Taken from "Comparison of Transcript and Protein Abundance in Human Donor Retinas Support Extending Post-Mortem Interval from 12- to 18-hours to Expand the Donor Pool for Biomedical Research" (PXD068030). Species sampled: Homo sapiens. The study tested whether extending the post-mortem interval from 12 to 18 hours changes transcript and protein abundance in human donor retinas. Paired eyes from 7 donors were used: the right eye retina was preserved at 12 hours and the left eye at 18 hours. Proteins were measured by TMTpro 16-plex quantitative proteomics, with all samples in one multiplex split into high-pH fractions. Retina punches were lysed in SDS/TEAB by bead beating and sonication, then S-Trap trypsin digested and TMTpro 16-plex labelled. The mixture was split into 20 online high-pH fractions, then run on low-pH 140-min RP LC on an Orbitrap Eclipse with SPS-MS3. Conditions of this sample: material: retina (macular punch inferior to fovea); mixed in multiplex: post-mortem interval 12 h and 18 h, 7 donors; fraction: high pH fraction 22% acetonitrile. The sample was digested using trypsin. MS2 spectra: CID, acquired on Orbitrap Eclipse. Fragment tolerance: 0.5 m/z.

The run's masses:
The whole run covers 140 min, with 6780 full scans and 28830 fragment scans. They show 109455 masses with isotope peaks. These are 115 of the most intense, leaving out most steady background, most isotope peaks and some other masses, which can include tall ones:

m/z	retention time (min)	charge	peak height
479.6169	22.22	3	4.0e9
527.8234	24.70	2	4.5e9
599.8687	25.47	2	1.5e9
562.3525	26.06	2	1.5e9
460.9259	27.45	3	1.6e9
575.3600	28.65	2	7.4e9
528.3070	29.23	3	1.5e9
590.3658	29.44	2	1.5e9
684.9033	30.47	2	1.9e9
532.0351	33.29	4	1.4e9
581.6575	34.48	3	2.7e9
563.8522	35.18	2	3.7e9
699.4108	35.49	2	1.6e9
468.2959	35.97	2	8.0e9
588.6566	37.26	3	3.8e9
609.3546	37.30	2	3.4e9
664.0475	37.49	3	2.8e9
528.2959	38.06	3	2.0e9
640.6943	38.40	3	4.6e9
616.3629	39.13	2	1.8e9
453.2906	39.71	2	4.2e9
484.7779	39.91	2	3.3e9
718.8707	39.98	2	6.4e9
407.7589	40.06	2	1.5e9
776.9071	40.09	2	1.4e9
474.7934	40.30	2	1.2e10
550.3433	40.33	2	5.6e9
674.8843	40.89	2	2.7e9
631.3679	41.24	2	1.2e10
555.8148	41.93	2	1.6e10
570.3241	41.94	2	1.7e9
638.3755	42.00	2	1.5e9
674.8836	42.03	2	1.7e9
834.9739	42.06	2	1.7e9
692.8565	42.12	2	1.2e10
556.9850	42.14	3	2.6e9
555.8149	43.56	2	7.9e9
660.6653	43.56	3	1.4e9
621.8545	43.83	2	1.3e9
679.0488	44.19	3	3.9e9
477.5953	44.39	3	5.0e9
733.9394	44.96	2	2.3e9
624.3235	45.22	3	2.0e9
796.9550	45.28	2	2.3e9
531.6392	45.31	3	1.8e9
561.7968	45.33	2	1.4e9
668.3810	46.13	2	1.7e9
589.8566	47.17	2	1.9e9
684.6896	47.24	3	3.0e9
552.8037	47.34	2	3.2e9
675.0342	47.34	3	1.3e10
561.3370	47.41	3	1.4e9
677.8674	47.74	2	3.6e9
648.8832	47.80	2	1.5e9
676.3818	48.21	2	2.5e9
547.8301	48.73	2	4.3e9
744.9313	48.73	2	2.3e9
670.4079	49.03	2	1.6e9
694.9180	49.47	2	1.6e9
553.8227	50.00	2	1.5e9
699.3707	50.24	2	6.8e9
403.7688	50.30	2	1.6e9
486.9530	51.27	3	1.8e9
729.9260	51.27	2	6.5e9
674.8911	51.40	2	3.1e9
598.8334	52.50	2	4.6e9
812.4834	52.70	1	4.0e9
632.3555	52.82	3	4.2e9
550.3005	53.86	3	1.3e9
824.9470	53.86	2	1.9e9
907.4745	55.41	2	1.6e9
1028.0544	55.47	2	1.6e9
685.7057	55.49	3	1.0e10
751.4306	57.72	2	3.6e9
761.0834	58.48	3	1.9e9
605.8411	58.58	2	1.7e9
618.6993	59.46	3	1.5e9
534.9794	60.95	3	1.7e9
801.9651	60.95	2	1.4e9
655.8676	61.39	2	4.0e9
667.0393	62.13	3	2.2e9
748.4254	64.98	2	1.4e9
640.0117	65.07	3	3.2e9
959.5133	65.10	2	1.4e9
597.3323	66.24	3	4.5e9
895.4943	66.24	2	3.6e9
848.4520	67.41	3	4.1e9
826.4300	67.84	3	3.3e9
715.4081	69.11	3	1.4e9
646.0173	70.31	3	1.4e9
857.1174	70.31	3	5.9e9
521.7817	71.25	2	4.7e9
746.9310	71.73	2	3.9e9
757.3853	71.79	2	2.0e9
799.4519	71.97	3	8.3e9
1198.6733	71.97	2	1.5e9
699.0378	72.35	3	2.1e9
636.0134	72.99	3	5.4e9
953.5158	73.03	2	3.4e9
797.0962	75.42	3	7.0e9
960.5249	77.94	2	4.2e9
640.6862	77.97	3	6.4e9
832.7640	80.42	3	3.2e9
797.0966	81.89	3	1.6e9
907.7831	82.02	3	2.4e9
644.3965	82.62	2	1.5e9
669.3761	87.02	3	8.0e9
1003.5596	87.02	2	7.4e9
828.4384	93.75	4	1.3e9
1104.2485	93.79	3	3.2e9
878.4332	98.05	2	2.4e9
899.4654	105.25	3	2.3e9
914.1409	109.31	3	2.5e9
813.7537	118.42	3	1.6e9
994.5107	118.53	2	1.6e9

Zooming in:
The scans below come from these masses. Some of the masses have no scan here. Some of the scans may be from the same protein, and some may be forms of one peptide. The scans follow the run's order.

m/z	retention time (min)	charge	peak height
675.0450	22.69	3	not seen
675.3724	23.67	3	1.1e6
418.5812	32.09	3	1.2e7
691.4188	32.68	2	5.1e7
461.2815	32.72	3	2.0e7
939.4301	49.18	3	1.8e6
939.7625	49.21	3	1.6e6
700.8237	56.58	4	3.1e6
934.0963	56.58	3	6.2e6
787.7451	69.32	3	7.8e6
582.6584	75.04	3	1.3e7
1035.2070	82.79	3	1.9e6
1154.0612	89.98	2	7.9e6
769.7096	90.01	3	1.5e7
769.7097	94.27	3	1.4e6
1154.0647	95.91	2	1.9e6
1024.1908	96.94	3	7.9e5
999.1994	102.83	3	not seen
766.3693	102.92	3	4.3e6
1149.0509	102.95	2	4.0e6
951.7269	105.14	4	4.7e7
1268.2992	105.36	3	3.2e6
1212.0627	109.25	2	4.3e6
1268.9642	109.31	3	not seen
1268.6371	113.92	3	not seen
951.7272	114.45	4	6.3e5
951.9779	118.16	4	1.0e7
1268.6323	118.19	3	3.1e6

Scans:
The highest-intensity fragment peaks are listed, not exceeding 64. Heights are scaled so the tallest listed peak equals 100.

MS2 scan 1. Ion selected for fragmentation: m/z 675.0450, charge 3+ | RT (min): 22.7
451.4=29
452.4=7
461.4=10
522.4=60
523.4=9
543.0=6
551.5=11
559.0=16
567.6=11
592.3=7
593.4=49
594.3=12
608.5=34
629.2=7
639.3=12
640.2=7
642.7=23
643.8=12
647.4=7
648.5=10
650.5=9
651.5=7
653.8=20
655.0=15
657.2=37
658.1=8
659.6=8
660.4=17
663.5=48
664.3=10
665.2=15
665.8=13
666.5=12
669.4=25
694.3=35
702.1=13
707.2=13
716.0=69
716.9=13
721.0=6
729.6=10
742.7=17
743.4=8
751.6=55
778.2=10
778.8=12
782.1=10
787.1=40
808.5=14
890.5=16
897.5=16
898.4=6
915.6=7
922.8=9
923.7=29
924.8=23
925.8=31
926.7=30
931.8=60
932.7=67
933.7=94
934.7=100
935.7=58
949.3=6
Labelled peaks: 451.4 y1, 522.4 y2, 593.4 y3, 694.3 y4, 808.5 y5, 782.1 y13(2+), 461.4 b1, 890.5 b6, 551.5 b8(2+), 608.5 b9(2+), 716.0 b11(2+), 751.6 b12(2+), 787.1 b13(2+), 669.4 parent-H2O(3+), 452.4 y1+i, 523.4 y2+i, 594.3 y3+i
Candidate peptides:
- [TMTpro]-RPSASSPNNNTAAK[TMTpro], probability 0.99
Protein: Lysine-specific demethylase PHF2 (PHF2, O75151)

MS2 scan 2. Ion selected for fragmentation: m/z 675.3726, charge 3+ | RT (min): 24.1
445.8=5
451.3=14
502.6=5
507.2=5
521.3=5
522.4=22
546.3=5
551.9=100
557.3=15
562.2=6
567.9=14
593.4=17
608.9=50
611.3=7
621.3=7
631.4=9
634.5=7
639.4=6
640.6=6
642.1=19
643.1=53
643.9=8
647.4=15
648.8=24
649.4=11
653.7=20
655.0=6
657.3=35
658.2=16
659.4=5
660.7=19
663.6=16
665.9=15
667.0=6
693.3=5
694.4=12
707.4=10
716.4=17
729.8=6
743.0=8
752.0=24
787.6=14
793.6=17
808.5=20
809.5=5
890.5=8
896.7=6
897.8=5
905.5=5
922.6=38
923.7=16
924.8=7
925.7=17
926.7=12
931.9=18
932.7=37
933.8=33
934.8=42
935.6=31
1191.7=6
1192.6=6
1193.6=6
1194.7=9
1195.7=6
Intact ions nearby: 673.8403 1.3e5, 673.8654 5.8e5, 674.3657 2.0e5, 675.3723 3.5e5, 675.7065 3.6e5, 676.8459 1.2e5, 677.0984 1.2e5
Against scan 1, the neutral mass is about 0.98 Da heavier. Shared peaks include scan 1's b9(2+), b12(2+), b13(2+), y1, y2, y3, y4 and y5.
Labelled peaks: 451.3 y1, 522.4 y2, 593.4 y3, 694.4 y4, 808.5 y5, 922.6 y6, 567.9 y8(2+), 611.3 y9(2+), 655.0 y10(2+), 716.4 b4, 890.5 b6, 445.8 b6(2+), 551.9 b8(2+), 608.9 b9(2+), 665.9 b10(2+), 752.0 b12(2+), 787.6 b13(2+), 905.5 y6-NH3, 707.4 b11-H2O(2+), 743.0 b12-H2O(2+), 809.5 y5+i, 923.7 y6+i
Candidate peptides:
- [TMTpro]-RPSASSPN[Deamidated]NNTAAK[TMTpro], probability 0.90
- [TMTpro]-RPSASSPNN[Deamidated]NTAAK[TMTpro], probability 0.05
Protein: Lysine-specific demethylase PHF2 (PHF2, O75151)

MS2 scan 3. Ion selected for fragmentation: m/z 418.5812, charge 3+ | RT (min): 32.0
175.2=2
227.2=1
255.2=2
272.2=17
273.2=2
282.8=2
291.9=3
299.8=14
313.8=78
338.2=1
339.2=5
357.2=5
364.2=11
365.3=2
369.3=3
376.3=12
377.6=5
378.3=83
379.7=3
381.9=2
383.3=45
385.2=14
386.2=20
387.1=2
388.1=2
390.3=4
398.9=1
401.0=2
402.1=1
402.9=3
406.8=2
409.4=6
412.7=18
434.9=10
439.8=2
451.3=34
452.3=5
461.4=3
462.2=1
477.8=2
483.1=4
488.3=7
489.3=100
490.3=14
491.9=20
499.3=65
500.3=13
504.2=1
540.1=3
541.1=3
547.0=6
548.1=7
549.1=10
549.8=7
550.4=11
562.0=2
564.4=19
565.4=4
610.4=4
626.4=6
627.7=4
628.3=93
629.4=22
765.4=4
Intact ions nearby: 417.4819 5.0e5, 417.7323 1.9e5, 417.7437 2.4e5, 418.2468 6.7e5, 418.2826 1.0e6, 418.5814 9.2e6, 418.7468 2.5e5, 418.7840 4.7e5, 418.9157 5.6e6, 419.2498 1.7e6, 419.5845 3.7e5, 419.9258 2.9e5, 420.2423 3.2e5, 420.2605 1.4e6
Labelled peaks: 272.2 y2, 386.2 y3, 499.3 y4, 628.3 y5, 765.4 y6, 383.3 y6(2+), 376.3 b1, 489.3 b2, 626.4 b3, 313.8 b3(2+), 378.3 b4(2+), 434.9 b5(2+), 491.9 b6(2+), 255.2 y2-NH3, 610.4 y5-H2O, 461.4 a2, 412.7 parent-H2O(3+), 387.1 y3+i, 490.3 b2+i, 500.3 y4+i, 629.4 y5+i
Candidate peptides:
- [TMTpro]-ALHELNPR, probability 0.99
Protein: Queuosine 5'-phosphate N-glycosylase/hydrolase (QNG1, Q5T6V5)

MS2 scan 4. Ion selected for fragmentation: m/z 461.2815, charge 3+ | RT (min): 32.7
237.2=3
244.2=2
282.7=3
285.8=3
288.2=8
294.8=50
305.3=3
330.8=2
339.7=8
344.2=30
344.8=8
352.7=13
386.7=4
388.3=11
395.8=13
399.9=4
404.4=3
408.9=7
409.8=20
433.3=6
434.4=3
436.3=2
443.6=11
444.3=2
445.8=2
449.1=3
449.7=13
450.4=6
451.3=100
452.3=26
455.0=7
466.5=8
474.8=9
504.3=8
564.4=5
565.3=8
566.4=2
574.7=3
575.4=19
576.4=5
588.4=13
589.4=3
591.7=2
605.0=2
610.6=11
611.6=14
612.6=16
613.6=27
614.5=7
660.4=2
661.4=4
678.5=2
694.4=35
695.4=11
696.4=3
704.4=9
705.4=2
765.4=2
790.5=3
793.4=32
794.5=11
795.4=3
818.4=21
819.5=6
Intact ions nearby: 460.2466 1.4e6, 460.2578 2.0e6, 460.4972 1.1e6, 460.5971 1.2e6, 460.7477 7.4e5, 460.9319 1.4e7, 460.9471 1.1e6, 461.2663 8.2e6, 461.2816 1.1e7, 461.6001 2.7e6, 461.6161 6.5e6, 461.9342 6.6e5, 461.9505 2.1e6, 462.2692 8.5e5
Labelled peaks: 451.3 y1, 564.4 y2, 678.5 y3, 339.7 y3(2+), 404.4 y4(2+), 504.3 b2, 575.4 b3, 704.4 b4, 352.7 b4(2+), 818.4 b5, 409.8 b5(2+), 452.3 y1+i, 576.4 b3+i, 705.4 b4+i, 819.5 b5+i
Candidate peptides:
- [TMTpro]-QAAENIK[TMTpro], probability 0.99
Protein: Acyl-protein thioesterase 1 (LYPLA1, O75608)

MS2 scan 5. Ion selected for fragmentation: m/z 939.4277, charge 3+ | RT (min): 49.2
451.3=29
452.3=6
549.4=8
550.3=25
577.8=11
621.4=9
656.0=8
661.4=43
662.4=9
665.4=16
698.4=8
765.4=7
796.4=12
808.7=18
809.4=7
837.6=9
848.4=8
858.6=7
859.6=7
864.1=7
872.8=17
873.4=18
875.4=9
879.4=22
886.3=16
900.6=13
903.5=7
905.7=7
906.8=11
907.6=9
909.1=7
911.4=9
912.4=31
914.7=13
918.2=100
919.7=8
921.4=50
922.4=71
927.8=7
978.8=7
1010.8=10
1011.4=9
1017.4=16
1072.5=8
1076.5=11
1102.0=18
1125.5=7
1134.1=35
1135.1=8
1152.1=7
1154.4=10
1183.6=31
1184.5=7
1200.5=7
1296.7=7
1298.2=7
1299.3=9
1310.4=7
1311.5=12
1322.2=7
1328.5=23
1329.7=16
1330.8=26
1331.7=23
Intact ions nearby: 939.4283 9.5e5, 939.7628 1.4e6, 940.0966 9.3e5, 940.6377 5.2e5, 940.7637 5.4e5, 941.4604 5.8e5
Labelled peaks: 451.3 y1, 550.3 y2, 665.4 y3, 796.4 y4, 1072.5 y6, 1200.5 y7, 900.6 y12(2+), 698.4 b3, 886.3 b5, 1017.4 b6, 1154.4 b7, 577.8 b7(2+), 621.4 b8(2+), 1328.5 b9, 808.7 b11(2+), 872.8 b12(2+), 1010.8 b14(2+), 1076.5 b15(2+), 1134.1 b16(2+), 1183.6 b17(2+), 452.3 y1+i
Candidate peptides:
- [TMTpro]-TYEGMMHSSC[Carbamidomethyl]QQEM[Oxidation]MDVK[TMTpro], probability 0.95
Protein: Acyl-protein thioesterase 1 (LYPLA1, O75608)

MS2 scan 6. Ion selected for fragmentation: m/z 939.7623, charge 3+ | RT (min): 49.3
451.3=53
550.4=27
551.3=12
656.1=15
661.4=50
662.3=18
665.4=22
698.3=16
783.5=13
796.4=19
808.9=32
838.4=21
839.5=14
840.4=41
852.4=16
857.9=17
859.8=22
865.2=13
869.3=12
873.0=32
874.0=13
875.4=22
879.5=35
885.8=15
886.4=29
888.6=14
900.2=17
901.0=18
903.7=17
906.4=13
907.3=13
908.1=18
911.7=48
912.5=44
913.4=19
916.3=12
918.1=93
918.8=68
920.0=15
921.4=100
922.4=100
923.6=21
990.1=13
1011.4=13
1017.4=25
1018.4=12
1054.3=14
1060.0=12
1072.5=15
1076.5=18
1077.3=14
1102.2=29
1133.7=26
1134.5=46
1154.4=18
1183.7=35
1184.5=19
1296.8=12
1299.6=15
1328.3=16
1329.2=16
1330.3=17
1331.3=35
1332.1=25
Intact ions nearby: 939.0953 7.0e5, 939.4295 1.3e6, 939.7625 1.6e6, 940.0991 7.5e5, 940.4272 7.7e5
Labelled peaks: 451.3 y1, 550.4 y2, 665.4 y3, 796.4 y4, 1072.5 y6, 1060.0 y15(2+), 698.3 b3, 886.4 b5, 1017.4 b6, 808.9 b11(2+), 873.0 b12(2+), 1011.4 b14(2+), 1076.5 b15(2+), 1183.7 b17(2+), 1018.4 b6+i
Candidate peptides:
- [TMTpro]-TYEGMMHSSC[Carbamidomethyl]QQEM[Oxidation]MDVK[TMTpro] at M+1, probability 0.90
- [TMTpro]-TYEGMMHSSC[Carbamidomethyl]QQEMM[Oxidation]DVK[TMTpro] at M+1, probability 0.05
Protein: Acyl-protein thioesterase 1 (LYPLA1, O75608)

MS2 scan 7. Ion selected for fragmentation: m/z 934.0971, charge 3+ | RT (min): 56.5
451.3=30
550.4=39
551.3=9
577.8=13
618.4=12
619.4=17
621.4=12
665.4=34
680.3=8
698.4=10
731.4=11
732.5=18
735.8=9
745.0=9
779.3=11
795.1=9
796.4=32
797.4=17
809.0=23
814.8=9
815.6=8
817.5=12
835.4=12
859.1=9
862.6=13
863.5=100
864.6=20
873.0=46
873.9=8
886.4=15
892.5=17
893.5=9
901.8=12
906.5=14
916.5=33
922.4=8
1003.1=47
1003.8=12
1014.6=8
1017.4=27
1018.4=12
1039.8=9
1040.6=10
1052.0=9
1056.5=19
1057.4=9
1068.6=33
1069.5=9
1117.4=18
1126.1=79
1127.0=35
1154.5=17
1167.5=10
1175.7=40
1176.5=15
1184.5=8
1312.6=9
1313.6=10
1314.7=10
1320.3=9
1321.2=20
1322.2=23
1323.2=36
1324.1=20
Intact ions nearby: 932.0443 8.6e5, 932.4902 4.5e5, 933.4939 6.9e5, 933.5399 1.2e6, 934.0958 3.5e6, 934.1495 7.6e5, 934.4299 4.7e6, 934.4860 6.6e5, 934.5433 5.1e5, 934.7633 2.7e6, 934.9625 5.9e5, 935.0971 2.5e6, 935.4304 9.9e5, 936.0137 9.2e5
Against scan 5, this peptide measures about 15.99 Da lighter. Shared peaks include scan 5's b7(2+), b8(2+), b11(2+), b12(2+), y1, y2, y3 and y4. Shifted by that mass, divided by the ion's charge: scan 5's b14(2+) to 1003.1, b15(2+) to 1068.6, b16(2+) to 1126.1, b17(2+) to 1175.7, y6 to 1056.5.
Labelled peaks: 451.3 y1, 550.4 y2, 665.4 y3, 796.4 y4, 1056.5 y6, 1184.5 y7, 1312.6 y8, 892.5 y12(2+), 1052.0 y15(2+), 698.4 b3, 886.4 b5, 1017.4 b6, 1154.5 b7, 577.8 b7(2+), 621.4 b8(2+), 809.0 b11(2+), 873.0 b12(2+), 1003.1 b14(2+), 1068.6 b15(2+), 1126.1 b16(2+), 1175.7 b17(2+), 1167.5 y7-NH3, 815.6 y11-NH3(2+), 680.3 b3-H2O, 735.8 b10-H2O(2+), 745.0 b10(2+) or y16(3+), 551.3 y2+i, 797.4 y4+i, 1018.4 b6+i, 1057.4 y6+i
Candidate peptides:
- [TMTpro]-TYEGMMHSSC[Carbamidomethyl]QQEMMDVK[TMTpro], probability 0.99
Protein: Acyl-protein thioesterase 1 (LYPLA1, O75608)

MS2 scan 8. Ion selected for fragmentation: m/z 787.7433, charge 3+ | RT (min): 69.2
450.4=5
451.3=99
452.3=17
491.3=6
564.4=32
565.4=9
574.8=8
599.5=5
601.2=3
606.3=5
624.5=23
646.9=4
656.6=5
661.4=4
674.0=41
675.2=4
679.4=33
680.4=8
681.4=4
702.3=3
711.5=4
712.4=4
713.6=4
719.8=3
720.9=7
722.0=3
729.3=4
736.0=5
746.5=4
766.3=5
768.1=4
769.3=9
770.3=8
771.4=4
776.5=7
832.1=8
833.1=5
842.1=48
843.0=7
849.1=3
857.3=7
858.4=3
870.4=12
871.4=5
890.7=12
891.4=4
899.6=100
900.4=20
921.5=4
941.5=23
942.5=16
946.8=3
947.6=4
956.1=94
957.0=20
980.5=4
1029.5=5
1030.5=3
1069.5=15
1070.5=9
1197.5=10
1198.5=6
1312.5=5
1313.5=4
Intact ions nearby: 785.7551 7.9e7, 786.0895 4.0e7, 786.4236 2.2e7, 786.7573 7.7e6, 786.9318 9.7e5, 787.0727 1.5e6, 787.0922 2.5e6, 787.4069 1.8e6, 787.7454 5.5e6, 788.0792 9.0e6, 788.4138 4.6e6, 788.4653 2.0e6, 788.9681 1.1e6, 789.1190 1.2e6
Labelled peaks: 451.3 y1, 564.4 y2, 679.4 y3, 921.5 y5, 646.9 y8(2+), 746.5 y10(2+), 491.3 b1, 606.3 b2, 769.3 b3, 870.4 b4, 941.5 b5, 1069.5 b6, 1197.5 b7, 1312.5 b8, 720.9 b9(2+), 842.1 b11(2+), 899.6 b12(2+), 956.1 b13(2+), 661.4 y3-H2O, 890.7 b12-H2O(2+), 452.3 y1+i, 565.4 y2+i, 680.4 y3+i, 871.4 b4+i, 942.5 b5+i, 1070.5 b6+i, 1198.5 b7+i, 1313.5 b8+i
Candidate peptides:
- [TMTpro]-WDYTAQQDQELDIK[TMTpro], probability 0.99
Protein: Cytoplasmic protein NCK2 (NCK2, O43639)

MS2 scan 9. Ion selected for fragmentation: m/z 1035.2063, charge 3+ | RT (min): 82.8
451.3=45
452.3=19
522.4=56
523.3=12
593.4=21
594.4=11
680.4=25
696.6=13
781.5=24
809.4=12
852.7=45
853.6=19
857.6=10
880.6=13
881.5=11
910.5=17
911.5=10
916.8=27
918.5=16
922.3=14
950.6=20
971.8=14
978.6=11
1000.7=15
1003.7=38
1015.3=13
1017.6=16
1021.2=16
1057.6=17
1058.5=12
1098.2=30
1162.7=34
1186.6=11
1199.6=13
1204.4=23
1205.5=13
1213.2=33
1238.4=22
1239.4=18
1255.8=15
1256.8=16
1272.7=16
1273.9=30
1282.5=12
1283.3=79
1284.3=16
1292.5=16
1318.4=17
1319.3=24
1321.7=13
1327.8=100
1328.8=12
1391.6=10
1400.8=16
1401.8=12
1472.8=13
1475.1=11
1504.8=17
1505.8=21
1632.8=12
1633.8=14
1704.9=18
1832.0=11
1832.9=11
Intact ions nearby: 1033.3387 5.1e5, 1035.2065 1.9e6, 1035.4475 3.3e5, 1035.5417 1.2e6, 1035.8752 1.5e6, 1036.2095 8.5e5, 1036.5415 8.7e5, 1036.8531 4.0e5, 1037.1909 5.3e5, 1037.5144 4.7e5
Labelled peaks: 451.3 y1, 522.4 y2, 593.4 y3, 680.4 y4, 781.5 y5, 910.5 y6, 1057.6 y7, 1272.7 y9, 1400.8 y11, 1391.6 b10, 696.6 b10(2+), 1504.8 b11, 1632.8 b12, 852.7 b13(2+), 1832.0 b15, 916.8 b15(2+), 1318.4 b23-H2O(2+), 523.3 y2+i, 911.5 y6+i, 1058.5 y7+i, 1401.8 y11+i, 1633.8 b12+i, 1832.9 b15+i
Candidate peptides:
- [TMTpro]-LSELDDR[Deamidated]ADALQAGASQFETSAAK[TMTpro], probability 0.99
Protein: Vesicle-associated membrane protein 2 (VAMP2, P63027) (or a close relative)

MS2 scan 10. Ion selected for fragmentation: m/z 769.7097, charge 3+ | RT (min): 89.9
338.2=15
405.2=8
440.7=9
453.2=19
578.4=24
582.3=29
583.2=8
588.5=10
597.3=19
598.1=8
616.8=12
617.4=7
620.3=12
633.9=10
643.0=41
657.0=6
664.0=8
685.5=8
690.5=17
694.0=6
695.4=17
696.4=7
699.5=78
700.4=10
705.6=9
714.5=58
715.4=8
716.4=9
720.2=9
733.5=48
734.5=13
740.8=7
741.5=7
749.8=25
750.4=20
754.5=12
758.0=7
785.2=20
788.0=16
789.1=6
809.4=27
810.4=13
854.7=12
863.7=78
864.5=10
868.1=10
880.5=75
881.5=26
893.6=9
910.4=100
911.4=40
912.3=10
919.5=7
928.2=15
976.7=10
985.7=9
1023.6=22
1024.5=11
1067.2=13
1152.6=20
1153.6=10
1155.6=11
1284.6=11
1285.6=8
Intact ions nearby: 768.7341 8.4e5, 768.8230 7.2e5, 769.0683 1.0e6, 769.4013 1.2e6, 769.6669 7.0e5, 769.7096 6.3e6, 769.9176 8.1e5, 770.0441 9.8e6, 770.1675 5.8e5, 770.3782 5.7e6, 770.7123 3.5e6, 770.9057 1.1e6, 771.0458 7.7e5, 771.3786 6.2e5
Labelled peaks: 338.2 y2, 453.2 y3, 582.3 y4, 695.4 y5, 809.4 y6, 910.4 y7, 1023.6 y8, 1152.6 y9, 657.0 y10(2+), 714.5 y11(2+), 788.0 y12(2+), 620.3 b3, 733.5 b4, 880.5 b5, 1155.6 b7, 1284.6 b8, 643.0 b8(2+), 699.5 b9(2+), 749.8 b10(2+), 863.7 b12(2+), 928.2 b13(2+), 985.7 b14(2+), 1067.2 b15(2+), 633.9 b8-H2O(2+), 690.5 b9-H2O(2+), 740.8 b10-H2O(2+), 854.7 b12-H2O(2+), 976.7 b14-H2O(2+), 583.2 y4+i, 696.4 y5+i, 734.5 b4+i, 810.4 y6+i, 881.5 b5+i, 911.4 y7+i, 1024.5 y8+i, 1153.6 y9+i, 1285.6 b8+i
Candidate peptides:
- [TMTpro]-SLDLFN[Deamidated]C[Carbamidomethyl]EITNLEDYR, probability 0.98
Protein: Acidic leucine-rich nuclear phosphoprotein 32 family member E (ANP32E, Q9BTT0)

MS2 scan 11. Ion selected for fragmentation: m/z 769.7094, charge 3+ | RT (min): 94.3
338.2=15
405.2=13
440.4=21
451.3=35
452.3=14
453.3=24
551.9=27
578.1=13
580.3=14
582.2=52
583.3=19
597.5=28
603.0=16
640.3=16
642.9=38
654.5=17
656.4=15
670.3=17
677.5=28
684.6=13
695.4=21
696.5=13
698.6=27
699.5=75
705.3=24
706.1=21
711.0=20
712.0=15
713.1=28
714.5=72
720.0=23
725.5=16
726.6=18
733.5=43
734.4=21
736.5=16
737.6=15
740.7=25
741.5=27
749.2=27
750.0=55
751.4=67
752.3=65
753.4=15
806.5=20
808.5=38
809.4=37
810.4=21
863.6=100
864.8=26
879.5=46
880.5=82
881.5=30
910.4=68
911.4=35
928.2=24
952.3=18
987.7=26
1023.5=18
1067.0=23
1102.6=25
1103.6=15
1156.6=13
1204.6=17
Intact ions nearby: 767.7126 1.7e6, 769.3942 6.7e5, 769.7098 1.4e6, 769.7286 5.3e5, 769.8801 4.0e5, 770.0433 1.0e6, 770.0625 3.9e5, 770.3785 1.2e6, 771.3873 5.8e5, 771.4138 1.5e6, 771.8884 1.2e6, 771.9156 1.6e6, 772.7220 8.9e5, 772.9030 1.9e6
Same precursor as scan 10, but 4 min later. Recurring here: that scan's y2, y3, y4, y5, y6, y7, y8 and y11(2+).
Labelled peaks: 338.2 y2, 453.3 y3, 582.2 y4, 695.4 y5, 809.4 y6, 405.2 y6(2+), 910.4 y7, 1023.5 y8, 714.5 y11(2+), 733.5 b4, 880.5 b5, 642.9 b8(2+), 699.5 b9(2+), 750.0 b10(2+), 863.6 b12(2+), 928.2 b13(2+), 1067.0 b15(2+), 583.3 y4+i, 734.4 b4+i, 810.4 y6+i, 881.5 b5+i, 911.4 y7+i
Candidate peptides:
- [TMTpro]-SLDLFN[Deamidated]C[Carbamidomethyl]EITNLEDYR, probability 0.95
Protein: Acidic leucine-rich nuclear phosphoprotein 32 family member E (ANP32E, Q9BTT0)

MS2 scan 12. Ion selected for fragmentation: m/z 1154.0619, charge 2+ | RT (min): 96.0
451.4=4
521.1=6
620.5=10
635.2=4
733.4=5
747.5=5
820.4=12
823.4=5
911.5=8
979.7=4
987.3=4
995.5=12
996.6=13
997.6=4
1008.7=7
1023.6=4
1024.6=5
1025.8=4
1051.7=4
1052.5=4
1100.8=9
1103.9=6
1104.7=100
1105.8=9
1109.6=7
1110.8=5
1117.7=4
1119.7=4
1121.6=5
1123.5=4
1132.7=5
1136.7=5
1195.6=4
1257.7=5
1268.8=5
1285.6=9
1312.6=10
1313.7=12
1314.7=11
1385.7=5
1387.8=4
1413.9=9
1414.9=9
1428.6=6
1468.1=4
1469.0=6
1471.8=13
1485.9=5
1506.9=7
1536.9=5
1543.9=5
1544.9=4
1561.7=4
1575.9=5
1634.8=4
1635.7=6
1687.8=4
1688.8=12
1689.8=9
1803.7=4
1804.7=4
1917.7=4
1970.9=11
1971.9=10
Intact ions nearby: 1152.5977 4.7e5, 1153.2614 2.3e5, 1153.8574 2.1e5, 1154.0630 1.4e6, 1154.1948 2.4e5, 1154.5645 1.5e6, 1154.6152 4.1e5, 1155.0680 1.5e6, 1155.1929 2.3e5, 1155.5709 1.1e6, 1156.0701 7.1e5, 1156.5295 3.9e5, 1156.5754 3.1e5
Labelled peaks: 1023.6 y8, 1312.6 y10, 1687.8 y13, 620.5 b3, 733.4 b4, 995.5 b6
Candidate peptides:
- [TMTpro]-SLDLFN[Deamidated]C[Carbamidomethyl]EITNLEDYR, probability 0.35
Protein: Acidic leucine-rich nuclear phosphoprotein 32 family member E (ANP32E, Q9BTT0), if the peptide is right

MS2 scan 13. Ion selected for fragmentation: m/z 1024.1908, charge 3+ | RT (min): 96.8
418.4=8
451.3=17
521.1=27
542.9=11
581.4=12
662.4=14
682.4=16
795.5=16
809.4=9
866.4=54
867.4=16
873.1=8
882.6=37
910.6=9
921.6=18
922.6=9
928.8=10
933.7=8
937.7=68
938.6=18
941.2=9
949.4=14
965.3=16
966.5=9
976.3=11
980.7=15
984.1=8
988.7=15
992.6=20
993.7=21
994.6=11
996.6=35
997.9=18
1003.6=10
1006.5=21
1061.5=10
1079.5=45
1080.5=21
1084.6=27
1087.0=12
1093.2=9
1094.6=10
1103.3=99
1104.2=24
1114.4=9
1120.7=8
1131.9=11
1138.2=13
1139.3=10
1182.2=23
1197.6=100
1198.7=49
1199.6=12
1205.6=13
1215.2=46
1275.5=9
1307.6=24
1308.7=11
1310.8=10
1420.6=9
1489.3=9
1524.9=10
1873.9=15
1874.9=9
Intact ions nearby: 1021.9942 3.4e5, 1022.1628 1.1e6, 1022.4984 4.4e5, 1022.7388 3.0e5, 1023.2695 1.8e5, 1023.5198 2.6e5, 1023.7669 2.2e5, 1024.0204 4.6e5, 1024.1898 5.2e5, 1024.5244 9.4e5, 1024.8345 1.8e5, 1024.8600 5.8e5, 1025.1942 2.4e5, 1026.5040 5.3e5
Labelled peaks: 662.4 y6, 809.4 y7, 866.4 y8, 965.3 y9, 1079.5 y10, 1307.6 y12, 1420.6 y13, 1873.9 y17, 937.7 y17(2+), 418.4 b1, 921.6 b6, 1084.6 b7, 542.9 b7(2+), 1197.6 b8, 882.6 b13(2+), 996.6 b15(2+), 1103.3 b17(2+), 1131.9 b18(2+), 1061.5 y10-H2O, 867.4 y8+i, 922.6 b6+i, 966.5 y9+i, 1080.5 y10+i, 1198.7 b8+i, 1308.7 y12+i, 1874.9 y17+i
Candidate peptides:
- [TMTpro]-ITSEGEYIPLDQIDINVGFDSGIDR, probability 0.90
Protein: Inward rectifier potassium channel 2 (KCNJ2, P63252)

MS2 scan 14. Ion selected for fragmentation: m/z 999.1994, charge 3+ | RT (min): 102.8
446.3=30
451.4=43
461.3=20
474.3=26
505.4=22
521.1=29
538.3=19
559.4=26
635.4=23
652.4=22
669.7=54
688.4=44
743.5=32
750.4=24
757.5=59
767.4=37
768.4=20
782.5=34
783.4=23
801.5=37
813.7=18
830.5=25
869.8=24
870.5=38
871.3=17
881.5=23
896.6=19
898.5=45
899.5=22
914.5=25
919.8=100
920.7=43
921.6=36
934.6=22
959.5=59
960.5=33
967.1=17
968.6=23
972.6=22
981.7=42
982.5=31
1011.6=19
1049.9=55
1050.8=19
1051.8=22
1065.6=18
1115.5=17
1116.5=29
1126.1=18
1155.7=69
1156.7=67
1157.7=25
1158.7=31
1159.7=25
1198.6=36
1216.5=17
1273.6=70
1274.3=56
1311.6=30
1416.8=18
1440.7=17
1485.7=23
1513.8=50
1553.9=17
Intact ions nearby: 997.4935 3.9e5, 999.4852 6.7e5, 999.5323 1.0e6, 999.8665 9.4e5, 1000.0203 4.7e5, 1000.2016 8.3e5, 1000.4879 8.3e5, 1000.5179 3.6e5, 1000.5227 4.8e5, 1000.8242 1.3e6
Labelled peaks: 451.4 y1, 538.3 y2, 652.4 y3, 767.4 y4, 898.5 y5, 1011.6 y6, 1158.7 y7, 505.4 b2, 830.5 b5, 959.5 b6, 1155.7 b8, 813.7 b12(2+), 919.8 b14(2+), 1049.9 b16(2+), 1115.5 b17(2+), 1273.6 b20(2+), 635.4 y3-NH3, 881.5 y5-NH3, 750.4 y10(2+) or y4-NH3, 768.4 y4+i, 899.5 y5+i, 960.5 b6+i, 1159.7 y7+i
Candidate peptides:
- [TMTpro]-TVPDLEPVPEDELVFLMDNSK[TMTpro], probability 0.99
Protein: Probable E3 ubiquitin-protein ligase HERC1 (HERC1, Q15751)

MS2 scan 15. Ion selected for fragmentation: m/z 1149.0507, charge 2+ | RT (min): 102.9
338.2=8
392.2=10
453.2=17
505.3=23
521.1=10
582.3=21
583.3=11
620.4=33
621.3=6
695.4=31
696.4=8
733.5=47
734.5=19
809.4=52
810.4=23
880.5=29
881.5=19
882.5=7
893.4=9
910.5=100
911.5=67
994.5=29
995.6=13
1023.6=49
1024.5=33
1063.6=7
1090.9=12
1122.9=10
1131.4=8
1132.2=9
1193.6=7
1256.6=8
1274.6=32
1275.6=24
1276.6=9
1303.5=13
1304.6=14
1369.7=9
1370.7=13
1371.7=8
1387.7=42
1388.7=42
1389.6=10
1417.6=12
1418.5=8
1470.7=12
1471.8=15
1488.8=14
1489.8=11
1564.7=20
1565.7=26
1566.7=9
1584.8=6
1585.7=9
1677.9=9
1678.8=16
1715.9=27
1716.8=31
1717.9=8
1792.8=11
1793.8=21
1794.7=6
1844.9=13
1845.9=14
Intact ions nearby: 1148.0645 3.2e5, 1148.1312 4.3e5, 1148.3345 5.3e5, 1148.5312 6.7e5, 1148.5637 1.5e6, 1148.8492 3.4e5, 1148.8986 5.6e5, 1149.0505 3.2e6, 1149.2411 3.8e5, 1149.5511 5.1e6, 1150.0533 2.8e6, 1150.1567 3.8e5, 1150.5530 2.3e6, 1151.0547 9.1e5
Relative to scan 11, the neutral mass is about 10.02 Da lighter. Recurring here: scan 11's b5, y2, y3, y4, y5, y6, y7 and y8.
Labelled peaks: 338.2 y2, 453.2 y3, 582.3 y4, 695.4 y5, 809.4 y6, 910.5 y7, 1023.6 y8, 1303.5 y10, 1417.6 y11, 1564.7 y12, 1677.9 y13, 1792.8 y14, 392.2 b1, 505.3 b2, 620.4 b3, 733.5 b4, 880.5 b5, 994.5 b6, 1274.6 b8, 1387.7 b9, 1488.8 b10, 1715.9 b12, 1844.9 b13, 893.4 y7-NH3, 1256.6 b8-H2O, 1369.7 b9-H2O, 1370.7 b9-NH3, 1470.7 b10-H2O, 1471.8 b10-NH3, 1584.8 b11-H2O, 1585.7 b11-NH3, 621.3 b3+i, 696.4 y5+i, 734.5 b4+i, 810.4 y6+i, 881.5 b5+i, 911.5 y7+i, 995.6 b6+i, 1024.5 y8+i, 1275.6 b8+i, 1371.7 b9-NH3+i, 1388.7 b9+i, 1418.5 y11+i, 1489.8 b10+i, 1716.8 b12+i, 1845.9 b13+i
Candidate peptides:
- [TMTpro]-SLDLFNC[Trioxidation]EITNLEDYR, probability 0.90
Protein: Acidic leucine-rich nuclear phosphoprotein 32 family member E (ANP32E, Q9BTT0)

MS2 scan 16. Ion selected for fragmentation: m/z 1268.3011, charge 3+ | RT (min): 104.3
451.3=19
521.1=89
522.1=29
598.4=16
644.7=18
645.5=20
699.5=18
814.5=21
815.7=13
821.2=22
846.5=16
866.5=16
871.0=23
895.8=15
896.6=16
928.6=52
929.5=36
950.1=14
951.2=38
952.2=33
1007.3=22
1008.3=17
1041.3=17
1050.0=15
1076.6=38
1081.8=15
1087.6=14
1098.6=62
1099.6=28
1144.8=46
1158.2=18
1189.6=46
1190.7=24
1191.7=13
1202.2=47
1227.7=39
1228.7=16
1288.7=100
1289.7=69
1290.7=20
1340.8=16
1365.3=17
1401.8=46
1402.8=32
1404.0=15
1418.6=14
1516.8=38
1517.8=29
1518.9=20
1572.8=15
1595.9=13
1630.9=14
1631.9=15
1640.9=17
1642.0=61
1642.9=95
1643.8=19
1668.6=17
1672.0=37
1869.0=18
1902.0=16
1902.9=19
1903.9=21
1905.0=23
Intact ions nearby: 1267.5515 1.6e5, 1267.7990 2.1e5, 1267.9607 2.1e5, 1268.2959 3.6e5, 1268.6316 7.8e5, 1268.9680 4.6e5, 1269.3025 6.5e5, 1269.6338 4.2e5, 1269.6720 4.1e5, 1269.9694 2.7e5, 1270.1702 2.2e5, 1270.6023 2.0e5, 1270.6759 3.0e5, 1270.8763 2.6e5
Labelled peaks: 451.3 y1, 598.4 y2, 699.5 y3, 814.5 y4, 928.6 y5, 1098.6 y7, 1227.7 y8, 1340.8 y9, 1640.9 y12, 821.2 y12(2+), 1007.3 y15(2+), 846.5 b5, 1076.6 b7, 1189.6 b8, 1401.8 b10, 1516.8 b11, 1630.9 b12, 1288.7 b9 or b20(2+), 815.7 y4+i, 929.5 y5+i, 1099.6 y7+i, 1190.7 b8+i, 1228.7 y8+i, 1402.8 b10+i, 1517.8 b11+i, 1631.9 b12+i
Candidate peptides:
- [TMTpro]-SPEEVTELVLDNC[Carbamidomethyl]LC[Carbamidomethyl]VNGEIEGLNDTFK[TMTpro], probability 0.99
Protein: Acidic leucine-rich nuclear phosphoprotein 32 family member E (ANP32E, Q9BTT0)

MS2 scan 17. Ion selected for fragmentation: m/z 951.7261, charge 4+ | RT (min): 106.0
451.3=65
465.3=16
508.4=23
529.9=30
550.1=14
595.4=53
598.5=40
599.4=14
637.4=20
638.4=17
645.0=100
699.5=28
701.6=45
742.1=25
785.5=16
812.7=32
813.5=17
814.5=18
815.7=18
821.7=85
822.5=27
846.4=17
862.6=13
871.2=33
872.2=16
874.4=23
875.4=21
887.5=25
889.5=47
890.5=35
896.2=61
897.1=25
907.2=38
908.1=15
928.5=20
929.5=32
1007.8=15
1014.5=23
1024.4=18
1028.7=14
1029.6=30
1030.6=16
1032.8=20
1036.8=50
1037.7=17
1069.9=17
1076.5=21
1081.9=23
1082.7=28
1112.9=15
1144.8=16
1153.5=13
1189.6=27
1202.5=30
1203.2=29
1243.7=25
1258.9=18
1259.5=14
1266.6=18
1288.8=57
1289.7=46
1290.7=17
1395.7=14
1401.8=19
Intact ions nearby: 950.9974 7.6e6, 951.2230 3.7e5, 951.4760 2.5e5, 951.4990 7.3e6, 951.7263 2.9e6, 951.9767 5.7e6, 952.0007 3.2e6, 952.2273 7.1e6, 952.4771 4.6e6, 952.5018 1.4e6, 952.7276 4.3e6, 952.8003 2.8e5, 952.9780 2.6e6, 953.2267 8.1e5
Relative to scan 16, the neutral mass is about 0.99 Da heavier. Shared peaks include that scan's b10, y1, y2, y3, y4, y5, y12(2+) and y15(2+).
Labelled peaks: 451.3 y1, 598.5 y2, 699.5 y3, 814.5 y4, 928.5 y5, 550.1 y7(2+), 821.7 y12(2+), 871.2 y13(2+), 1007.8 y15(2+), 1144.8 y17(2+), 1258.9 y19(2+), 846.4 b5, 1076.5 b7, 1189.6 b8, 1288.8 b9, 1401.8 b10, 701.6 b10(2+), 1032.8 b15(2+), 929.5 b6-H2O, 599.4 y2+i, 1289.7 b9+i
Candidate peptides:
- [TMTpro]-SPEEVTELVLDNC[Carbamidomethyl]LC[Carbamidomethyl]VN[Deamidated]GEIEGLNDTFK[TMTpro], probability 0.65
- [TMTpro]-SPEEVTELVLDNC[Carbamidomethyl]LC[Carbamidomethyl]VNGEIEGLN[Deamidated]DTFK[TMTpro], probability 0.15
Protein: Acidic leucine-rich nuclear phosphoprotein 32 family member E (ANP32E, Q9BTT0)

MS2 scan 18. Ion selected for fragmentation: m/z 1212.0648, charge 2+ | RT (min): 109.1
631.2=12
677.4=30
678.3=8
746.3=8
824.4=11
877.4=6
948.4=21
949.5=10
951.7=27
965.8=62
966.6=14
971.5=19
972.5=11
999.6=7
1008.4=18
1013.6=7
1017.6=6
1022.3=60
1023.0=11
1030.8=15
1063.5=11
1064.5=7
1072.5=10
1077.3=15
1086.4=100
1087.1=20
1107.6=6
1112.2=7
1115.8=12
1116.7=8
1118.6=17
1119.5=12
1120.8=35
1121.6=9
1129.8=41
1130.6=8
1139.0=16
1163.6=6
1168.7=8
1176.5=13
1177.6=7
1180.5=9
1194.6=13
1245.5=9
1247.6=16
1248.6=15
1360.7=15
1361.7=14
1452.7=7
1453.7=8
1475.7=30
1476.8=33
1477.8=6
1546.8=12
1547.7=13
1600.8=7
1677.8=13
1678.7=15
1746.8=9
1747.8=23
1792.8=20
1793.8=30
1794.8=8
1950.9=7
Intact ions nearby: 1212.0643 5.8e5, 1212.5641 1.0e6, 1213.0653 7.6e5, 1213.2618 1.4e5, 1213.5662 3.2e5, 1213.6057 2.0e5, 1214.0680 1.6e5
Labelled peaks: 631.2 y5, 746.3 y6, 877.4 y7, 948.4 y8, 1063.5 y9, 1176.5 y10, 1452.7 y12, 1746.8 y14, 677.4 b3, 824.4 b4, 971.5 b5, 1118.6 b6, 1247.6 b7, 1360.7 b8, 1475.7 b9, 1546.8 b10, 1677.8 b11, 1792.8 b12, 965.8 b13(2+), 1022.3 b14(2+), 1086.4 b15(2+), 1129.8 b16(2+), 678.3 b3+i, 949.5 y8+i, 972.5 b5+i, 1064.5 y9+i, 1119.5 b6+i, 1177.6 y10+i, 1248.6 b7+i, 1361.7 b8+i, 1476.8 b9+i, 1547.7 b10+i, 1678.7 b11+i
Candidate peptides:
- [TMTpro]-EQDFFFELDAMDHLQSF, probability 0.99
Protein: Putative RNA-binding protein Luc7-like 2 (LUC7L2, Q9Y383)

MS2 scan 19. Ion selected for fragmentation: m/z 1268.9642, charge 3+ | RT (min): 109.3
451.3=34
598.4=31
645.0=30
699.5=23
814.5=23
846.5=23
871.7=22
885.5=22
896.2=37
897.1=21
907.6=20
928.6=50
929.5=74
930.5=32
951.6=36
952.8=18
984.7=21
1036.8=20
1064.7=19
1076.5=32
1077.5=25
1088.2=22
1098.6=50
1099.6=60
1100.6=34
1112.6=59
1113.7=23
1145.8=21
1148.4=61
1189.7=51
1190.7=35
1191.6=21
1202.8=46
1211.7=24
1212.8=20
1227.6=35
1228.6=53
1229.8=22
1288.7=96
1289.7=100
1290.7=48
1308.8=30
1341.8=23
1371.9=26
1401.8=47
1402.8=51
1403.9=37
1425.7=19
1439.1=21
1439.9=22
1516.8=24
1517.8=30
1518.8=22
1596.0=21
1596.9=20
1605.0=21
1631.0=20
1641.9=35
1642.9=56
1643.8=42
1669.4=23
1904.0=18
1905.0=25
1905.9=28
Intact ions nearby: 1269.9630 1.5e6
Compared with scan 16, the neutral mass is about 1.99 Da heavier. The peaks in common include scan 16's b7, b8, b10, b11, y1, y2, y3 and y4.
Labelled peaks: 451.3 y1, 598.4 y2, 699.5 y3, 814.5 y4, 929.5 y5, 1099.6 y7, 1228.6 y8, 1341.8 y9, 1642.9 y12, 871.7 y13(2+), 951.6 y14(2+), 1088.2 y16(2+), 1202.8 y18(2+), 1308.8 y20(2+), 846.5 b5, 1076.5 b7, 1189.7 b8, 1288.7 b9, 645.0 b9(2+), 1401.8 b10, 1516.8 b11, 1904.0 b14, 1439.1 b23(2+), 1211.7 y8-NH3, 930.5 y5+i, 1077.5 b7+i, 1100.6 y7+i, 1190.7 b8+i, 1212.8 y8-NH3+i, 1229.8 y8+i, 1402.8 b10+i, 1643.8 y12+i, 1905.0 b14+i
Candidate peptides:
- [TMTpro]-SPEEVTELVLDNC[Carbamidomethyl]LC[Carbamidomethyl]VN[Deamidated]GEIEGLN[Deamidated]DTFK[TMTpro], probability 0.85
- [TMTpro]-SPEEVTELVLDN[Deamidated]C[Carbamidomethyl]LC[Carbamidomethyl]VN[Deamidated]GEIEGLNDTFK[TMTpro], probability 0.05
Protein: Acidic leucine-rich nuclear phosphoprotein 32 family member E (ANP32E, Q9BTT0)

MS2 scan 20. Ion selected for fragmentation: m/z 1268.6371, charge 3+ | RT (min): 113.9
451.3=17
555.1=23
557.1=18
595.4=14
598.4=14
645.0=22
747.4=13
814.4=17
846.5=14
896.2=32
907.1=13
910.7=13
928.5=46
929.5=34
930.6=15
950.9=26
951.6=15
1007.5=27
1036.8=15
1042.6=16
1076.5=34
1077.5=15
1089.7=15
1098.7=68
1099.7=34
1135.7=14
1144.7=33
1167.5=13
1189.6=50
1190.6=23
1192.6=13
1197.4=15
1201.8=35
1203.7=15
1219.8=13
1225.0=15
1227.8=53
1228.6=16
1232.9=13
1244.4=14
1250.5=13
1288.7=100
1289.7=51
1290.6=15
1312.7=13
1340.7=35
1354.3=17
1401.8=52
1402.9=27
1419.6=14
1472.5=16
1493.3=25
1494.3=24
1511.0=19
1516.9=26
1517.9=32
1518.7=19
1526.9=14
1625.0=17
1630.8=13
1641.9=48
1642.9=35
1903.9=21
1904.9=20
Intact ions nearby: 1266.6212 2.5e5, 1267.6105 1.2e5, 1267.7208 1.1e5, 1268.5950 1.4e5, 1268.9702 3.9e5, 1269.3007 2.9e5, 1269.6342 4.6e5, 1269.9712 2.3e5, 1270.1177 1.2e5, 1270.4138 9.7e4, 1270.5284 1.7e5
Compared with scan 19, the neutral mass is about 0.98 Da lighter. The peaks in common include scan 19's b9, b9(2+), b10, b11, b14, y1, y2 and y4.
Labelled peaks: 451.3 y1, 598.4 y2, 814.4 y4, 928.5 y5, 1098.7 y7, 1227.8 y8, 1340.7 y9, 1526.9 y11, 1641.9 y12, 950.9 y14(2+), 1007.5 y15(2+), 1144.7 y17(2+), 1201.8 y18(2+), 747.4 b4, 846.5 b5, 1076.5 b7, 1189.6 b8, 595.4 b8(2+), 1288.7 b9, 645.0 b9(2+), 1401.8 b10, 1516.9 b11, 1630.8 b12, 896.2 b13(2+), 1903.9 b14, 1232.9 b19(2+), 1135.7 y17-H2O(2+), 929.5 y5+i, 1077.5 b7+i, 1099.7 y7+i, 1190.6 b8+i, 1228.6 y8+i, 1289.7 b9+i, 1402.9 b10+i, 1642.9 y12+i, 1904.9 b14+i
Candidate peptides:
- [TMTpro]-SPEEVTELVLDNC[Carbamidomethyl]LC[Carbamidomethyl]VN[Deamidated]GEIEGLNDTFK[TMTpro], probability 0.95
Protein: Acidic leucine-rich nuclear phosphoprotein 32 family member E (ANP32E, Q9BTT0)

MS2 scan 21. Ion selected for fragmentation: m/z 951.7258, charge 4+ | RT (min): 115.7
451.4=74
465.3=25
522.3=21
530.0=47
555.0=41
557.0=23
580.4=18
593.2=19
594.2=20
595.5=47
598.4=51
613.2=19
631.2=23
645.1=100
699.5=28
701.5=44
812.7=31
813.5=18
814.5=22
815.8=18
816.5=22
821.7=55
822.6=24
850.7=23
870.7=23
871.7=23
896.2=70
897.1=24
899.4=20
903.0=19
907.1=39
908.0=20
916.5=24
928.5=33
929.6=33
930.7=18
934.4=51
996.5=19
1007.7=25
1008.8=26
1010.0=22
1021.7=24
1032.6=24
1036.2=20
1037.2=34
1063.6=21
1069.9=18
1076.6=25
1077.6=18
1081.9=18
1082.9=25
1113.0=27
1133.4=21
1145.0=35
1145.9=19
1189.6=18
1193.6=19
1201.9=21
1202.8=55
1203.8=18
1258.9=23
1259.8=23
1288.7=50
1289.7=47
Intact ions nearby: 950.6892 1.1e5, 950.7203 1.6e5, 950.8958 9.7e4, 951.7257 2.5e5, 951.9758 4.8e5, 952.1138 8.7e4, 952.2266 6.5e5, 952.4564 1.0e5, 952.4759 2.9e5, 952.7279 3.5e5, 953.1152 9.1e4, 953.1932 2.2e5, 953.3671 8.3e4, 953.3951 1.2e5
The same neutral mass as scan 20, in a different charge state, but 2 min later. The peaks in common include that scan's b8, b9, y1, y2, y4, y5, y15(2+) and y17(2+).
Labelled peaks: 451.4 y1, 598.4 y2, 699.5 y3, 814.5 y4, 928.5 y5, 821.7 y12(2+), 1007.7 y15(2+), 1145.0 y17(2+), 1258.9 y19(2+), 1076.6 b7, 1189.6 b8, 1288.7 b9, 1032.6 b15(2+), 580.4 y2-H2O, 1077.6 b7+i, 1289.7 b9+i
Candidate peptides:
- [TMTpro]-SPEEVTELVLDNC[Carbamidomethyl]LC[Carbamidomethyl]VN[Deamidated]GEIEGLNDTFK[TMTpro], probability 0.70
- [TMTpro]-SPEEVTELVLDNC[Carbamidomethyl]LC[Carbamidomethyl]VNGEIEGLN[Deamidated]DTFK[TMTpro], probability 0.15
Protein: Acidic leucine-rich nuclear phosphoprotein 32 family member E (ANP32E, Q9BTT0)

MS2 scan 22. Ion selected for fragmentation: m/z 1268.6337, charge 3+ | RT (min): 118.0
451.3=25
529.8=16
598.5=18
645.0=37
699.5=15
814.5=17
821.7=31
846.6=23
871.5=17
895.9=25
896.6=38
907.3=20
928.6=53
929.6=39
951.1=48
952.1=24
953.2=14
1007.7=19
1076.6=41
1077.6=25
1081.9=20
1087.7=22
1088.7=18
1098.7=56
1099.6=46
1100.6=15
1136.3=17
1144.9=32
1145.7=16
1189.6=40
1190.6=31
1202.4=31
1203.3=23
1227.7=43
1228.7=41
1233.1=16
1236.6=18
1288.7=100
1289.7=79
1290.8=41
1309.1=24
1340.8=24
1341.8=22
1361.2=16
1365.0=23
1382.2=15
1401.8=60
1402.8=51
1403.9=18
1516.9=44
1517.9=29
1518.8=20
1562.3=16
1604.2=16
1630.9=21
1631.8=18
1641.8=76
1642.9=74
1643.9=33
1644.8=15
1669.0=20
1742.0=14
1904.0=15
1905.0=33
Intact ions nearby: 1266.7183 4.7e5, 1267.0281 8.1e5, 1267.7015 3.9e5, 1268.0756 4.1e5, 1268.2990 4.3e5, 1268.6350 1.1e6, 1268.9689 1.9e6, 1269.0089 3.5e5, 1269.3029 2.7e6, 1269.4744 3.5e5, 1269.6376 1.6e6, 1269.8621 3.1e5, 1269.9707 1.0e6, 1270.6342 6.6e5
The same precursor as scan 20, but 4 min later. The peaks in common include that scan's y5, y7, y8, y9, y12, y14(2+), y15(2+) and y17(2+).
Labelled peaks: 451.3 y1, 598.5 y2, 699.5 y3, 814.5 y4, 928.6 y5, 1098.7 y7, 1227.7 y8, 1340.8 y9, 1641.8 y12, 821.7 y12(2+), 951.1 y14(2+), 1007.7 y15(2+), 1087.7 y16(2+), 1144.9 y17(2+), 1202.4 y18(2+), 1365.0 y21(2+), 846.6 b5, 1076.6 b7, 1189.6 b8, 1288.7 b9, 645.0 b9(2+), 1401.8 b10, 1516.9 b11, 1630.9 b12, 1904.0 b14, 1382.2 b22(2+), 1604.2 b26(2+), 929.6 y5+i, 1077.6 b7+i, 1099.6 y7+i, 1190.6 b8+i, 1228.7 y8+i, 1289.7 b9+i, 1341.8 y9+i, 1402.8 b10+i, 1517.9 b11+i, 1631.8 b12+i, 1642.9 y12+i
Candidate peptides:
- [TMTpro]-SPEEVTELVLDNC[Carbamidomethyl]LC[Carbamidomethyl]VN[Deamidated]GEIEGLNDTFK[TMTpro], probability 0.90
Protein: Acidic leucine-rich nuclear phosphoprotein 32 family member E (ANP32E, Q9BTT0)

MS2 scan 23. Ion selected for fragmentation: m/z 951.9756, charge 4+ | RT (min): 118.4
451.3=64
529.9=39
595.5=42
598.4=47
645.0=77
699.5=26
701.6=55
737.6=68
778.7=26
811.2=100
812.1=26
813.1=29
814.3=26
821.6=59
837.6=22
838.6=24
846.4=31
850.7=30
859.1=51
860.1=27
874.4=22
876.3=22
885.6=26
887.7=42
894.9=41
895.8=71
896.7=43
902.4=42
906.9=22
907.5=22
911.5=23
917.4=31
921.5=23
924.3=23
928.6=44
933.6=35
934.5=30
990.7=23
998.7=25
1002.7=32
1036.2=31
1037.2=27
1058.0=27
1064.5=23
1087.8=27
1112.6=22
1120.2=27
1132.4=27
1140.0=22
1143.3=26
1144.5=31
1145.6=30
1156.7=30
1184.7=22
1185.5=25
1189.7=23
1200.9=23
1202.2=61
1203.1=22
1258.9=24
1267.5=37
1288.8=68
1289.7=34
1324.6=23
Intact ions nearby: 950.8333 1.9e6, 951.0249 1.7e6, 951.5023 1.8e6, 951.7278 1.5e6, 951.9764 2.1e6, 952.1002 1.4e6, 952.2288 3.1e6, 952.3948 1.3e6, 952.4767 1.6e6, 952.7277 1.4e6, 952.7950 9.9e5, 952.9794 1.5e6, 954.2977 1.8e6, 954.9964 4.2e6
Labelled peaks: 451.3 y1, 598.4 y2, 699.5 y3, 928.6 y5, 821.6 y12(2+), 1087.8 y16(2+), 1144.5 y17(2+), 1202.2 y18(2+), 1258.9 y19(2+), 846.4 b5, 1189.7 b8, 1288.8 b9, 1140.0 b17(2+), 911.5 y5-NH3, 1289.7 b9+i
Candidate peptides:
- [TMTpro]-SPEEVTELVLDNC[Carbamidomethyl]LC[Carbamidomethyl]VN[Deamidated]GEIEGLNDTFK[TMTpro] at M+1, probability 0.55
- [TMTpro]-SPEEVTELVLDN[Deamidated]C[Carbamidomethyl]LC[Carbamidomethyl]VN[Deamidated]GEIEGLNDTFK[TMTpro], probability 0.30
Protein: Acidic leucine-rich nuclear phosphoprotein 32 family member E (ANP32E, Q9BTT0)

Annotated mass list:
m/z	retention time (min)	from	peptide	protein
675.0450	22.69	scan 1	[TMTpro]-RPSASSPNNNTAAK[TMTpro]	PHF2
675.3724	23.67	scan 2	[TMTpro]-RPSASSPN[Deamidated]NNTAAK[TMTpro] (site uncertain)	PHF2
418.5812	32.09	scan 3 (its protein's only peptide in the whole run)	[TMTpro]-ALHELNPR	QNG1 (rests on one peptide)
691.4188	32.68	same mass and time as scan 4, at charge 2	[TMTpro]-QAAENIK[TMTpro]	LYPLA1
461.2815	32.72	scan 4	[TMTpro]-QAAENIK[TMTpro]	LYPLA1
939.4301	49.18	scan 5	[TMTpro]-TYEGMMHSSC[Carbamidomethyl]QQEM[Oxidation]MDVK[TMTpro]	LYPLA1
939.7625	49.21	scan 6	[TMTpro]-TYEGMMHSSC[Carbamidomethyl]QQEM[Oxidation]MDVK[TMTpro] at M+1 (site uncertain)	LYPLA1
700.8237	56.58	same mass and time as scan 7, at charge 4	[TMTpro]-TYEGMMHSSC[Carbamidomethyl]QQEMMDVK[TMTpro]	LYPLA1
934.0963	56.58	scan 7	[TMTpro]-TYEGMMHSSC[Carbamidomethyl]QQEMMDVK[TMTpro]	LYPLA1
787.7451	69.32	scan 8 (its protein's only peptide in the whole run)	[TMTpro]-WDYTAQQDQELDIK[TMTpro]	NCK2 (rests on one peptide)
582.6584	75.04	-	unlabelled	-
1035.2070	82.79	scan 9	[TMTpro]-LSELDDR[Deamidated]ADALQAGASQFETSAAK[TMTpro]	VAMP2 (or a close relative)
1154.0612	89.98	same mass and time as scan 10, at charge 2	[TMTpro]-SLDLFN[Deamidated]C[Carbamidomethyl]EITNLEDYR	ANP32E
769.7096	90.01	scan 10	[TMTpro]-SLDLFN[Deamidated]C[Carbamidomethyl]EITNLEDYR	ANP32E
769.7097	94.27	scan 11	[TMTpro]-SLDLFN[Deamidated]C[Carbamidomethyl]EITNLEDYR	ANP32E
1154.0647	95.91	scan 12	[TMTpro]-SLDLFN[Deamidated]C[Carbamidomethyl]EITNLEDYR (only a guess)	ANP32E, if the peptide is right
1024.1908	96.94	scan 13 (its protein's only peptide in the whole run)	[TMTpro]-ITSEGEYIPLDQIDINVGFDSGIDR	KCNJ2 (rests on one peptide)
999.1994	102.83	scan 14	[TMTpro]-TVPDLEPVPEDELVFLMDNSK[TMTpro]	HERC1
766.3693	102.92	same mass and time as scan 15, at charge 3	[TMTpro]-SLDLFNC[Trioxidation]EITNLEDYR	ANP32E
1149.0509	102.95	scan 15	[TMTpro]-SLDLFNC[Trioxidation]EITNLEDYR	ANP32E
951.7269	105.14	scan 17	[TMTpro]-SPEEVTELVLDNC[Carbamidomethyl]LC[Carbamidomethyl]VN[Deamidated]GEIEGLNDTFK[TMTpro] (site uncertain)	ANP32E
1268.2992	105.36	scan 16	[TMTpro]-SPEEVTELVLDNC[Carbamidomethyl]LC[Carbamidomethyl]VNGEIEGLNDTFK[TMTpro]	ANP32E
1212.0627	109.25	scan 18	[TMTpro]-EQDFFFELDAMDHLQSF	LUC7L2
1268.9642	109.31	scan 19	[TMTpro]-SPEEVTELVLDNC[Carbamidomethyl]LC[Carbamidomethyl]VN[Deamidated]GEIEGLN[Deamidated]DTFK[TMTpro] (site uncertain)	ANP32E
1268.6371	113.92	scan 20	[TMTpro]-SPEEVTELVLDNC[Carbamidomethyl]LC[Carbamidomethyl]VN[Deamidated]GEIEGLNDTFK[TMTpro]	ANP32E
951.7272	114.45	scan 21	[TMTpro]-SPEEVTELVLDNC[Carbamidomethyl]LC[Carbamidomethyl]VN[Deamidated]GEIEGLNDTFK[TMTpro] (site uncertain)	ANP32E
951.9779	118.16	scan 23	[TMTpro]-SPEEVTELVLDNC[Carbamidomethyl]LC[Carbamidomethyl]VN[Deamidated]GEIEGLNDTFK[TMTpro] at M+1 (modification uncertain)	ANP32E
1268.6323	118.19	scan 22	[TMTpro]-SPEEVTELVLDNC[Carbamidomethyl]LC[Carbamidomethyl]VN[Deamidated]GEIEGLNDTFK[TMTpro]	ANP32E

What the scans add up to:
- Scans 4, 5, 6 and 7: 2 peptides of Acyl-protein thioesterase 1 (LYPLA1, O75608). These scans cover residues 91-97 and 202-219 of its 230 residues.
- Scans 10, 11, 15, 16, 17, 19, 20, 21, 22 and 23: 2 peptides of Acidic leucine-rich nuclear phosphoprotein 32 family member E (ANP32E, Q9BTT0). These scans cover residues 15-42 and 117-132 of its 268 residues. Scan 12 may belong here too.